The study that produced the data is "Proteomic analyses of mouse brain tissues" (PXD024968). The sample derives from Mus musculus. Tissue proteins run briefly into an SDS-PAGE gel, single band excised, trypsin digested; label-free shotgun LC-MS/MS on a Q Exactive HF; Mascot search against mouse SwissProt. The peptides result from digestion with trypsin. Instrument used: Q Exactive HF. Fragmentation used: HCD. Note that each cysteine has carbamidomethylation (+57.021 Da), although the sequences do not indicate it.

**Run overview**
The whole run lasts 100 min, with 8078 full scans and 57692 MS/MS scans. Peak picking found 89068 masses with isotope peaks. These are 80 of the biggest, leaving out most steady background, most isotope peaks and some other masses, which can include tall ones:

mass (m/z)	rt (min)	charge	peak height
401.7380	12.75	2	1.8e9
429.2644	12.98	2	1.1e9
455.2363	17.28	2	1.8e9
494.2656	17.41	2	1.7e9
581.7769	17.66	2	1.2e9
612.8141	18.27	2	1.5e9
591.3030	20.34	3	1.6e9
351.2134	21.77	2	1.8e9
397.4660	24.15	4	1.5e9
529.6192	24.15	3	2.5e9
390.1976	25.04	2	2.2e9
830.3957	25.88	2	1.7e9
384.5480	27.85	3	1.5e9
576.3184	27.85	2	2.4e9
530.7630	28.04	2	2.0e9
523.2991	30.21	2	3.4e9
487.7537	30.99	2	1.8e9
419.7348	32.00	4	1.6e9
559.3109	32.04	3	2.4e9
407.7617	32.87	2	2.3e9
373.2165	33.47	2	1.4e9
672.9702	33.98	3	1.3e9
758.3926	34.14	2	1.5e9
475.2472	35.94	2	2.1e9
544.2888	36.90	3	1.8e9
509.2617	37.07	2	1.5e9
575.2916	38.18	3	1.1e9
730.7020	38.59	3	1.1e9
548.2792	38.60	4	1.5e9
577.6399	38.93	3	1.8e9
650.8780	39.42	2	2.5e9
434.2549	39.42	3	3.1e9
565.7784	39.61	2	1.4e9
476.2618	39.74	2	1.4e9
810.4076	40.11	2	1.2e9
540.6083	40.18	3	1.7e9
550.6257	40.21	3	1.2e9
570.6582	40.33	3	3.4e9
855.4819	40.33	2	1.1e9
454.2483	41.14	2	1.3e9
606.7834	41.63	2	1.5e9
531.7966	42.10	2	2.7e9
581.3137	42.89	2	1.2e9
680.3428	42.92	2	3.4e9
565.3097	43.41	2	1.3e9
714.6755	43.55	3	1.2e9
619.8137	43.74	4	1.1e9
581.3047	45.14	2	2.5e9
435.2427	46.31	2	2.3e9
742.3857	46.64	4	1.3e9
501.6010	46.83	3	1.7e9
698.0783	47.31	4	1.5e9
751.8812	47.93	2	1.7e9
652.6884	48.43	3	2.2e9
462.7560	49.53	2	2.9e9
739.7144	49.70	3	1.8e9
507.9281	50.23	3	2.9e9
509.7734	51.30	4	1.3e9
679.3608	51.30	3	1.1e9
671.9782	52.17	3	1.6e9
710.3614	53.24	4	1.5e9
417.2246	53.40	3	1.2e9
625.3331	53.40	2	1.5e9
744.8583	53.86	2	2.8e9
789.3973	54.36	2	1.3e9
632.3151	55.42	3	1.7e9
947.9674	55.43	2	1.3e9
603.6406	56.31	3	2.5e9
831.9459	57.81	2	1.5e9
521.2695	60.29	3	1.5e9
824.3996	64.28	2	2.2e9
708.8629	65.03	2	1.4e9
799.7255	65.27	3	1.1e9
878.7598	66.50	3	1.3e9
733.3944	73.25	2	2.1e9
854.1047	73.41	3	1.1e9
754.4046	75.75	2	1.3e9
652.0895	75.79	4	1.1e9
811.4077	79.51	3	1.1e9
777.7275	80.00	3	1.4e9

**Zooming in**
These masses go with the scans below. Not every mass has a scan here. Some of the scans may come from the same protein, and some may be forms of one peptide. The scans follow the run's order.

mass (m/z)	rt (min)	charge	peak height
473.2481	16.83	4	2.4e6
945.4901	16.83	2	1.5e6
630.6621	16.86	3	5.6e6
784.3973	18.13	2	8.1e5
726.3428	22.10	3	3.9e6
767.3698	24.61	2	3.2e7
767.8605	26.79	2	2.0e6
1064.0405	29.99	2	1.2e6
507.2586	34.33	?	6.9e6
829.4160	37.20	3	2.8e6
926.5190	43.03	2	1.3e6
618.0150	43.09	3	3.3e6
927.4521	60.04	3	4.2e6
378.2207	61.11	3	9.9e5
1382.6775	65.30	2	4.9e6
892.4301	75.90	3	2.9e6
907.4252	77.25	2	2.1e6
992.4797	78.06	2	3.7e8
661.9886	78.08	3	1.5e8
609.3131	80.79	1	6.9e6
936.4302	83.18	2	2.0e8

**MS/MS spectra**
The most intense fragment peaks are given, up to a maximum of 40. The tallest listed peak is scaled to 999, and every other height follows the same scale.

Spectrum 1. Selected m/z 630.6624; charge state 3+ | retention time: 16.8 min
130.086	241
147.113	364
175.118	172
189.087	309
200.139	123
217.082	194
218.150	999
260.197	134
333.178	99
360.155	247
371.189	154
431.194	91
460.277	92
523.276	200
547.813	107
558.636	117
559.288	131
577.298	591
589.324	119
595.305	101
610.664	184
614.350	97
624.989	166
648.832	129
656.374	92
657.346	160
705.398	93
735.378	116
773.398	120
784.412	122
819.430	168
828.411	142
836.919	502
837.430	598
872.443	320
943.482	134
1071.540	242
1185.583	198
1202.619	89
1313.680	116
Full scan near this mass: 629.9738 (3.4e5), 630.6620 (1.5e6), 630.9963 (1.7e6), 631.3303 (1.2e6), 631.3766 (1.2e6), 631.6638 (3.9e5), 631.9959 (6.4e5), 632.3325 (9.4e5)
Annotation:
ion	m/z
y1	147.113
y2	218.150
y3	333.178
y5	577.298
y6	705.398
y7	819.430
y13(2+)	773.398
y14(3+)	558.636
b2	217.082
b7	872.443
b8	943.482
b9	1071.540
b10	1185.583
b11	1313.680
b11(2+)	657.346
b14(2+)	836.919
y1-17	130.086
y2-18	200.139
y5-18	559.288
b11-17(2+)	648.832
b14-17(2+)	828.411
a2	189.087
precursor-17(3+)	624.989
int(PFD)	360.155
int(PFDA)	431.194
Best candidate: SEKERIEAQNKPFDAK (near certain)
From: Myosin-4 (Myh4, Q5SX39) (or a close relative)

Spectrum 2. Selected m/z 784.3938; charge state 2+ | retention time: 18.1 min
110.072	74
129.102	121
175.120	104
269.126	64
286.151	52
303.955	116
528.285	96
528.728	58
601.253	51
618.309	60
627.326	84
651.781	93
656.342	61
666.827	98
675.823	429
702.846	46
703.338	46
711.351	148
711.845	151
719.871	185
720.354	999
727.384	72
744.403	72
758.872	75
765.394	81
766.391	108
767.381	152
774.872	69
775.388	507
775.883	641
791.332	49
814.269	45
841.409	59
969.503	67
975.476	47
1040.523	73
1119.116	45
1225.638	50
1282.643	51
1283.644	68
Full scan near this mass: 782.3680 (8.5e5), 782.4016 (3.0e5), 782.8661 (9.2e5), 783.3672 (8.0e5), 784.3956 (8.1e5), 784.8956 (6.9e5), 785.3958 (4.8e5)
Annotation:
ion	m/z
y9	1040.523
y11	1282.643
y12(2+)	719.871
b2	286.151
b4	528.285
b6	727.384
b7	841.409
b8	969.503
b11(2+)	675.823
b12(2+)	711.351
y1-18	129.102
b2-17	269.126
b11-18(2+)	666.827
precursor-18(2+)	775.388
precursor-17(2+)	775.883
y11 isotope	1283.644
Best candidate: ERIEAQNKPFDAK plus a sodium ion in place of a proton (+21.982 Da), site not determined (very likely)
From: Myosin-4 (Myh4, Q5SX39) (or a close relative)

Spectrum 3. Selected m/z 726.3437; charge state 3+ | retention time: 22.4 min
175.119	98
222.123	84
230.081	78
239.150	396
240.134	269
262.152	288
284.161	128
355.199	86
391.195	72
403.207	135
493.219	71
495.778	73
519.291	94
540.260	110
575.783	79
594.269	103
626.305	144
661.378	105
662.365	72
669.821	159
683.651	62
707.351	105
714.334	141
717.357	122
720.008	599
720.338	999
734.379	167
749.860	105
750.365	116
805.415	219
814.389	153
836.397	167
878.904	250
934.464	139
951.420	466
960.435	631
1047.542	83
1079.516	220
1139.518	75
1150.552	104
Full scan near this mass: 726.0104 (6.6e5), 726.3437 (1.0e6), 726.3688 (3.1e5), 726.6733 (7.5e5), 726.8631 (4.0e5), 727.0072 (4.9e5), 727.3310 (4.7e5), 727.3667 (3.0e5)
Annotation:
ion	m/z
y1	175.119
y5	734.379
y5-17	717.357
precursor-18(3+)	720.008
precursor-17(3+)	720.338
Best candidate: QAEEAEEQANTQLSRCRR at M+1 (toss-up)
From: a variant or close relative of Myosin-4 (Myh4, Q5SX39), if the peptide is right

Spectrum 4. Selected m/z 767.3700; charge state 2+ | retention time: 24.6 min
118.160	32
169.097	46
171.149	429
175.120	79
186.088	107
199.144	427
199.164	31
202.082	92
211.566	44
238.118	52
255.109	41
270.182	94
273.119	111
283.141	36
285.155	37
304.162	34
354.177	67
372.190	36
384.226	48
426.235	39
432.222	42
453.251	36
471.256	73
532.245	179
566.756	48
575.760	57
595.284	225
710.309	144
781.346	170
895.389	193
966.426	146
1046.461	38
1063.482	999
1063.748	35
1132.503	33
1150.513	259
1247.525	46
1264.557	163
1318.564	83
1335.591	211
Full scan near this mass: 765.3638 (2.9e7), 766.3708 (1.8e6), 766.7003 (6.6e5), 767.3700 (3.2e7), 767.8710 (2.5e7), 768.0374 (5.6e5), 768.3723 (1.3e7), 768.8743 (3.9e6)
Annotation:
ion	m/z
y1	175.120
y2	304.162
y3	432.222
y4	595.284
y5	710.309
y6	781.346
y7	895.389
y8	966.426
y9	1063.482
y9(2+)	532.245
y10	1150.513
y10(2+)	575.760
y11	1264.557
y12	1335.591
b2	199.144
b3	270.182
b4	384.226
b5	471.256
y9-17	1046.461
y10-18	1132.503
y10-18(2+)	566.756
y11-17	1247.525
y12-17	1318.564
b5-18	453.251
a2	171.149
int(PA)	169.097
int(AN)	186.088
int(NS)	202.082
int(ANS-18)	255.109
int(ANS)	273.119
int(PAN)	283.141
int(VAN)	285.155
int(PANA)	354.177
int(VANS)	372.190
Best candidate: VVANSPANADYQER (near certain)
From: Isoform 2 of LIM domain-binding protein 3 (Ldb3, Q9JKS4-2) (or a close relative)

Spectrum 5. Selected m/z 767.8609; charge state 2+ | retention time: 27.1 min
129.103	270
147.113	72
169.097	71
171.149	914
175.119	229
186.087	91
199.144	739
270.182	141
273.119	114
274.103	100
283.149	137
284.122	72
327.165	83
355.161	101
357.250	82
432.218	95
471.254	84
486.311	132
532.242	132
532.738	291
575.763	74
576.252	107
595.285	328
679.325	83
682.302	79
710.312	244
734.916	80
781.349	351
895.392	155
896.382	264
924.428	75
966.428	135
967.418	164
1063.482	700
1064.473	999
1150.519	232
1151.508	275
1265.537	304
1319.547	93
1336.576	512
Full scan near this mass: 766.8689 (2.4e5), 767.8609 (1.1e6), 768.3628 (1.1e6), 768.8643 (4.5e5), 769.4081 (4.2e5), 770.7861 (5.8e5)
Relative to scan 4, the neutral mass is about 0.98 Da heavier. The peaks in common include scan 4's b2, b3, b5, y1, y3, y4, y5 and y6. Moved by the same mass, divided by the ion's charge: scan 4's y7 to 896.382, y8 to 967.418, y9 to 1064.473, y9(2+) to 532.738, y10 to 1151.508.
Annotation:
ion	m/z
y1	175.119
y3	432.218
y4	595.285
y5	710.312
y6	781.349
y7	896.382
y8	967.418
y9	1064.473
y9(2+)	532.738
y10	1151.508
y10(2+)	576.252
y11	1265.537
y12	1336.576
b2	199.144
b3	270.182
b5	471.254
y12-17	1319.547
a2	171.149
int(PA)	169.097
int(AN)	186.087
int(ANS)	273.119
int(PAN[+0.9840])	284.122
int(PAN[+0.9840]A)	355.161
Best candidate: VVANSPAN[+0.9840]ADYQER (likely) or VVAN[+0.9840]SPANADYQER (long shot)
From: Isoform 2 of LIM domain-binding protein 3 (Ldb3, Q9JKS4-2) (or a close relative)

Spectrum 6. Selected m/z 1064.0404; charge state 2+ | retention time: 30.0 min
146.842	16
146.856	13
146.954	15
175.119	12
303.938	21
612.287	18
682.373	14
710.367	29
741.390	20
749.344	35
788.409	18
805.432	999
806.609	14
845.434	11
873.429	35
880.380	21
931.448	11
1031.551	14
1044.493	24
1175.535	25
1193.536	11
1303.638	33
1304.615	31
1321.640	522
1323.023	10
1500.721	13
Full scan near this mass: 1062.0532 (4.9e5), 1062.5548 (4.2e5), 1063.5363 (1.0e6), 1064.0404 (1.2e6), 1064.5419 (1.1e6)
Annotation:
ion	m/z
y1	175.119
y5	682.373
y6	845.434
Best candidate: RPSQEHFRRSYQEHIR at M+1 (long shot)

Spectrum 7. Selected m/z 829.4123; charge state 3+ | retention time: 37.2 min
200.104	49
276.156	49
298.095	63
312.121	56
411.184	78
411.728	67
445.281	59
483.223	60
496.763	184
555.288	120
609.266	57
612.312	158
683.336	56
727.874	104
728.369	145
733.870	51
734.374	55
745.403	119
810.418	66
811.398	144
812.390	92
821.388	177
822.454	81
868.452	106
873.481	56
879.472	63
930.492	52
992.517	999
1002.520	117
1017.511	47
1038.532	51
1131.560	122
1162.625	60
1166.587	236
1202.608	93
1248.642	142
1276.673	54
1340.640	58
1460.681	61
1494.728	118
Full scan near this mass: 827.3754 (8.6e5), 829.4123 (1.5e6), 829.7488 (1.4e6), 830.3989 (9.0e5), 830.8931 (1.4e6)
Annotation:
ion	m/z
y5	555.288
y6	612.312
y8	822.454
y8(2+)	411.728
y9	879.472
y10	992.517
y10(2+)	496.763
y12	1162.625
y13	1276.673
y19(2+)	930.492
y21(2+)	1002.520
y25(2+)	1166.587
b6	483.223
b17	1494.728
b8-18	609.266
Best candidate: GPP[+15.9949]GSAGSP[+15.9949]GKDGLNGLP[+15.9949]GPIGP[+15.9949]P[+15.9949]GPR (long shot) or GPP[+15.9949]GSAGSP[+15.9949]GKDGLNGLP[+15.9949]GPIGPP[+15.9949]GP[+15.9949]R (long shot)
From: Collagen alpha-1(I) chain (Col1a1, P11087), if the peptide is right

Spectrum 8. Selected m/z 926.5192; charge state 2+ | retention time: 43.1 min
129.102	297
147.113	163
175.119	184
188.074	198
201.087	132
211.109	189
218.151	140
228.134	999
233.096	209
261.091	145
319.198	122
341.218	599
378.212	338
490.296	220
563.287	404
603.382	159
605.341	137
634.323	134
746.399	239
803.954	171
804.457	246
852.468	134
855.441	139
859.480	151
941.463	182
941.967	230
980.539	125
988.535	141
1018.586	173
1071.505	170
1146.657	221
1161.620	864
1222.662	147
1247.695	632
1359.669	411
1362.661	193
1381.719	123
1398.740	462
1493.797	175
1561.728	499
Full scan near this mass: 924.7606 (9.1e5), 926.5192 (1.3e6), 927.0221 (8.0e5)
Annotation:
ion	m/z
y1	147.113
y4	490.296
y5	603.382
y9	1018.586
y12	1398.740
b2	228.134
b3	341.218
y1-18	129.102
y13-18	1493.797
y14-18(2+)	803.954
b2-17	211.109
y14-18(2+) isotope	804.457
Best candidate: VQLLHS[+27.9949]QNTSLINTKK (very likely)
From: a variant or close relative of Myosin-4 (Myh4, Q5SX39)

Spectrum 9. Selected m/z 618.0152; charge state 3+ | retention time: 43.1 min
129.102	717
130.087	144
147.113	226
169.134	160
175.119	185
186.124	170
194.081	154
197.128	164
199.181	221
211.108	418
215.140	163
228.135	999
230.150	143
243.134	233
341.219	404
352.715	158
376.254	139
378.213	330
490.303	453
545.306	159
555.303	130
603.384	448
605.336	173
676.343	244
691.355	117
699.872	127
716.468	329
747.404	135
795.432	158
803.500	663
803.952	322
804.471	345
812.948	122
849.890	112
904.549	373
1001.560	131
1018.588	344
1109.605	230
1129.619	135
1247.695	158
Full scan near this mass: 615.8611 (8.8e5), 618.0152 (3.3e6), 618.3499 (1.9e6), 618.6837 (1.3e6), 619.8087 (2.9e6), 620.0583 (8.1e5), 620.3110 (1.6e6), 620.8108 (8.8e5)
Same neutral mass as scan 8, in a different charge state and at about the same time. The peaks in common include that scan's b2, b3, y1, y4, y5 and y9.
Annotation:
ion	m/z
y1	147.113
y3	376.254
y4	490.303
y5	603.384
y6	716.468
y7	803.500
y8	904.549
y9	1018.588
y12(2+)	699.872
y14(2+)	812.948
b2	228.135
b3	341.219
y1-18	129.102
y1-17	130.087
y9-17	1001.560
y10-17	1129.619
y12-17(2+)	691.355
y13-18(2+)	747.404
y14-18(2+)	803.952
b2-17	211.108
int(TK)	230.150
Best candidate: VQLLHS[+27.9949]QNTSLINTKK (very likely)
From: a variant or close relative of Myosin-4 (Myh4, Q5SX39)

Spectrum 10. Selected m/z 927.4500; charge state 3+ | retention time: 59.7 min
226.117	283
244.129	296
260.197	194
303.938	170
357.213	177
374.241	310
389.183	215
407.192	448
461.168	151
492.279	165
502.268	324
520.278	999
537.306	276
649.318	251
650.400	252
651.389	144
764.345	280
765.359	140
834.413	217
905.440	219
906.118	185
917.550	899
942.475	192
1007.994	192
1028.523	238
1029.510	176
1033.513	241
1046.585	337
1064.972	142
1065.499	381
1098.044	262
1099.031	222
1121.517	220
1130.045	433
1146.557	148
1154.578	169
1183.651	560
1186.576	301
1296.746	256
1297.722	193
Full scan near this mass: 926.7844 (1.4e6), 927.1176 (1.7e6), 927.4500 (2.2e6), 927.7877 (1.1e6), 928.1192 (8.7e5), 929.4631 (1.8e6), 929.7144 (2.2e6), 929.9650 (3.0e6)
Annotation:
ion	m/z
y2	260.197
y3	374.241
y4	537.306
y5	650.400
b3	407.192
b4	520.278
b5	649.318
b6	764.345
y3-17	357.213
b3-18	389.183
b4-18	502.268
a4	492.279
Best candidate: YDKIEDMAM[+15.9949]M[+15.9949]THLHEPGVLYNLK (long shot) or YDKIEDM[+15.9949]AMM[+15.9949]THLHEPGVLYNLK (long shot) or YDKIEDM[+15.9949]AM[+15.9949]MTHLHEPGVLYNLK (long shot)
From: Myosin-8 (Myh8, P13542)

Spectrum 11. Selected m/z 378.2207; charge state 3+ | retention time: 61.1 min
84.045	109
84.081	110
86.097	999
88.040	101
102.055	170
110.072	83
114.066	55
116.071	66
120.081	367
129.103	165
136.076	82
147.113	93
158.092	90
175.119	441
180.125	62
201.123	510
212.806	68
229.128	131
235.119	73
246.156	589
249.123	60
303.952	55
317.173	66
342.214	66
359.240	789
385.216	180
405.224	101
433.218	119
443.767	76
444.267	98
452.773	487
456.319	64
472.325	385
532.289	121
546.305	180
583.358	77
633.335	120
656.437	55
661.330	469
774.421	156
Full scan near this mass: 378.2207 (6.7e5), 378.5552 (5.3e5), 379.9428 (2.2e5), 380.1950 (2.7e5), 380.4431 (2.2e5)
Annotation:
ion	m/z
y1	175.119
y2	246.156
y3	359.240
y3(2+)	180.125
y4	472.325
y7(2+)	452.773
b3	385.216
b4	532.289
b5	661.330
b6	774.421
y1-17	158.092
y2-17	229.128
y3-17	342.214
y5-18	583.358
y7-18(2+)	443.767
a1	88.040
a2	201.123
a5	633.335
int(RFE)	433.218
int(IRFE)	546.305
immonium E-18	84.045
immonium L/I	86.097
immonium E	102.055
immonium F	120.081
Best candidate: DIRFELLAR (near certain)
From: 26S proteasome regulatory subunit 7 (Psmc2, P46471)

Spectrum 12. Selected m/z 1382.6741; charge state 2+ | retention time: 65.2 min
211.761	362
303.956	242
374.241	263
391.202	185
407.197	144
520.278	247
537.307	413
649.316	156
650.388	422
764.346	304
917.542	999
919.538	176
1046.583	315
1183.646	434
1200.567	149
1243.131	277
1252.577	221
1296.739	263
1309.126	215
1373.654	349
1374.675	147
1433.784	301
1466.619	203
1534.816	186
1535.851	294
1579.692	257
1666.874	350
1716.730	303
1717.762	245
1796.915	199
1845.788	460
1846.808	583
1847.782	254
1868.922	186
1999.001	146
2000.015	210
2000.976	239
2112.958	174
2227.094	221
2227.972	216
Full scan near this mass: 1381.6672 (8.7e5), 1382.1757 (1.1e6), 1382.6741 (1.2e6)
Annotation:
ion	m/z
y3	374.241
y4	537.307
y5	650.388
y8	919.538
y17	2000.976
b3	407.197
b4	520.278
b5	649.316
b6	764.346
b12	1466.619
b13	1579.692
b14	1716.730
b15	1845.788
precursor-18(2+)	1373.654
Best candidate: YDKIEDMAMMTHLHEP[+15.9949]GVLYNLK (very likely)
From: Myosin-8 (Myh8, P13542)

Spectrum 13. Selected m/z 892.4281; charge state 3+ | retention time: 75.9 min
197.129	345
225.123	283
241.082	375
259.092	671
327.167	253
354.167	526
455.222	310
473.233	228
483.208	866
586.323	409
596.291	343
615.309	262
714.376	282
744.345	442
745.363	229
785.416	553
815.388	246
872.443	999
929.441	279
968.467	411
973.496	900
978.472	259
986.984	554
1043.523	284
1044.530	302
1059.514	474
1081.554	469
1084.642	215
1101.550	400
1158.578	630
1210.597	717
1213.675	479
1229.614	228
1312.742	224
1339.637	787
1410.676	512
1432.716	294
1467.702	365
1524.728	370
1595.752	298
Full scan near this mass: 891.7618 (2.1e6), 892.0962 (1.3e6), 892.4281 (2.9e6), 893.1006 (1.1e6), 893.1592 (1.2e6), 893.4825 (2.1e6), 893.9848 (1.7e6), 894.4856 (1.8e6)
Annotation:
ion	m/z
y11(2+)	744.345
y13(2+)	872.443
b2	259.092
b9	1059.514
b2-18	241.082
b13-17	1595.752
Best candidate: EEETLDTIKQYYVLCNNREEK at M+1 (long shot)
From: ATP-dependent RNA helicase DDX19A (Ddx19a, Q61655), if the peptide is right

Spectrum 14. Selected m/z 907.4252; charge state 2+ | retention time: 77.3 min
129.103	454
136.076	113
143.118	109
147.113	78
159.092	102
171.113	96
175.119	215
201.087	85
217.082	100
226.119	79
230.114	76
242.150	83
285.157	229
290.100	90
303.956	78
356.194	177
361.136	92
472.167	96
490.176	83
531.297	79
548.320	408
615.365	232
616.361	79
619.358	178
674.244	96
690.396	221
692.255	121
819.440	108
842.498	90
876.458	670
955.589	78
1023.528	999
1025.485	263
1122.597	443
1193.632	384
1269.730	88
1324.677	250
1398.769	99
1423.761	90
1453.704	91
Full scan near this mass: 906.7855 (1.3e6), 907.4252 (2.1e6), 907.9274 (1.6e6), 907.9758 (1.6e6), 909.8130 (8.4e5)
Annotation:
ion	m/z
y1	175.119
y4	548.320
y5	619.358
y6	690.396
y7	819.440
y8	876.458
y9	1023.528
y10	1122.597
y11	1193.632
y12	1324.677
y13	1453.704
b3	290.100
b4	361.136
b5	490.176
b7	692.255
y4-17	531.297
b5-18	472.167
b7-18	674.244
int(AV-28)	143.118
int(AV)	171.113
int(AE)	201.087
immonium Y	136.076
Best candidate: SSDAEMAVFGEAAPYLR (near certain)
From: Myosin-4 (Myh4, Q5SX39) (or a close relative)

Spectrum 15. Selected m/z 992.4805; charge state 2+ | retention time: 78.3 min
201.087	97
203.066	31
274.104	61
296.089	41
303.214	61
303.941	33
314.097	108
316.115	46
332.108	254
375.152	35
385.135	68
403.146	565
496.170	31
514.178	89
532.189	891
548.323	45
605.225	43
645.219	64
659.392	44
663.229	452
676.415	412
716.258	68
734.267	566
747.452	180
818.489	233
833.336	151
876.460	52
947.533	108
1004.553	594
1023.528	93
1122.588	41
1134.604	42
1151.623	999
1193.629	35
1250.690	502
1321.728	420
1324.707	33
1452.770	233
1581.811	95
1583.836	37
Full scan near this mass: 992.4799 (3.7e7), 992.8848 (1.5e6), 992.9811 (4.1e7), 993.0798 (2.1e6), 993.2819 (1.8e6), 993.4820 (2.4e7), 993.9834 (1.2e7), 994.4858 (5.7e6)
Annotation:
ion	m/z
y2	303.214
y5	676.415
y6	747.452
y7	818.489
y8	947.533
y9	1004.553
y10	1151.623
y11	1250.690
y12	1321.728
y13	1452.770
y14	1581.811
b3	332.108
b4	403.146
b5	532.189
b6	663.229
b7	734.267
b8	833.336
y5-17	659.392
y10-17	1134.604
b3-18	314.097
b4-18	385.135
b5-18	514.178
b6-18	645.219
b7-18	716.258
a4	375.152
int(AE)	201.087
int(SD)	203.066
int(SDA)	274.104
int(DAE)	316.115
Best candidate: [+42.0106]-SSDAEMAVFGEAAPYLRK (near certain)
From: Myosin-4 (Myh4, Q5SX39) (or a close relative)

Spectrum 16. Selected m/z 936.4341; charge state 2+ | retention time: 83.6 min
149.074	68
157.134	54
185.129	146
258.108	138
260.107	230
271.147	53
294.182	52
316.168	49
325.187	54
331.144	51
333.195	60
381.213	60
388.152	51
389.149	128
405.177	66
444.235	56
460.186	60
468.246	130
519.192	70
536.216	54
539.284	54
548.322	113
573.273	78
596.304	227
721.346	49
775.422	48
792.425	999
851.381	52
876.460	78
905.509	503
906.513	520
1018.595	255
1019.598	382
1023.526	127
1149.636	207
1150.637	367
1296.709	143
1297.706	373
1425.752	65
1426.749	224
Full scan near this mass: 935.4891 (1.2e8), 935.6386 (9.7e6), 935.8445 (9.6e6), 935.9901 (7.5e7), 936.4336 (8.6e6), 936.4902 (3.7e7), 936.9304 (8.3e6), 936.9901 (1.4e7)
Against scan 14, this peptide measures about 58.02 Da heavier. The peaks in common include scan 14's y4, y8 and y9.
Annotation:
ion	m/z
y4	548.322
y8	876.460
y9	1023.526
Best candidate: [+42.0106]-SSDAEM[+15.9949]AVFGEAAPYLR (toss-up)
From: Myosin-4 (Myh4, Q5SX39) (or a close relative), if the peptide is right
Another precursor seems to contribute: LAMQEFMILPVGASSFK/2 at m/z 934.99, with b2 185.129, y2 294.182, b3 316.168, y3 381.213, y4 468.246, y5 539.284, b5 573.273, y6 596.304, y8 792.425, b7 851.381, y9 905.509, y10 1018.595, y11 1149.636, y12 1296.709, y13 1425.752

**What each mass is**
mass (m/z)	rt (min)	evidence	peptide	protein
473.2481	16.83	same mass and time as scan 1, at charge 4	SEKERIEAQNKPFDAK	Myh4 (or a close relative)
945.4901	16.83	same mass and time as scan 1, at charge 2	SEKERIEAQNKPFDAK	Myh4 (or a close relative)
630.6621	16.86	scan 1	SEKERIEAQNKPFDAK	Myh4 (or a close relative)
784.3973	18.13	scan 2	ERIEAQNKPFDAK and a sodium ion in place of a proton (+21.982 Da), position not fixed by the fragments	Myh4 (or a close relative)
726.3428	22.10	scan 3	QAEEAEEQANTQLSRCRR at M+1 (uncertain)	a variant or close relative of Myh4, if the peptide is right
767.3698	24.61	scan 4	VVANSPANADYQER	Ldb3 (or a close relative)
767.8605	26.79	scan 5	VVANSPAN[+0.9840]ADYQER (site uncertain)	Ldb3 (or a close relative)
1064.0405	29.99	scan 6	RPSQEHFRRSYQEHIR at M+1 (only a guess)	-
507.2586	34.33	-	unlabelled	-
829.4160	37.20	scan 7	GPP[+15.9949]GSAGSP[+15.9949]GKDGLNGLP[+15.9949]GPIGP[+15.9949]P[+15.9949]GPR (only a guess)	Col1a1, if the peptide is right
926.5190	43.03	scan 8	VQLLHS[+27.9949]QNTSLINTKK	a variant or close relative of Myh4
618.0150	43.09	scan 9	VQLLHS[+27.9949]QNTSLINTKK	a variant or close relative of Myh4
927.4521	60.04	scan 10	YDKIEDMAM[+15.9949]M[+15.9949]THLHEPGVLYNLK (site uncertain)	Myh8
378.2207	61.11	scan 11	DIRFELLAR	Psmc2
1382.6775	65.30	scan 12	YDKIEDMAMMTHLHEP[+15.9949]GVLYNLK	Myh8
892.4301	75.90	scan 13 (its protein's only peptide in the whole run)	EEETLDTIKQYYVLCNNREEK at M+1 (only a guess)	Ddx19a, if the peptide is right (rests on one peptide)
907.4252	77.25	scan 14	SSDAEMAVFGEAAPYLR	Myh4 (or a close relative)
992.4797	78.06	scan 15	[+42.0106]-SSDAEMAVFGEAAPYLRK	Myh4 (or a close relative)
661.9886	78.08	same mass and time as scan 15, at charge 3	[+42.0106]-SSDAEMAVFGEAAPYLRK	Myh4 (or a close relative)
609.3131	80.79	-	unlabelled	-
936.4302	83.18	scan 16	[+42.0106]-SSDAEM[+15.9949]AVFGEAAPYLR (uncertain)	Myh4 (or a close relative), if the peptide is right

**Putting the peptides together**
- Scans 1, 2, 8, 9, 14 and 15: 5 peptides of Myosin-4 (Myh4, Q5SX39) or of its close relatives. Scans 3 and 16 may belong here too.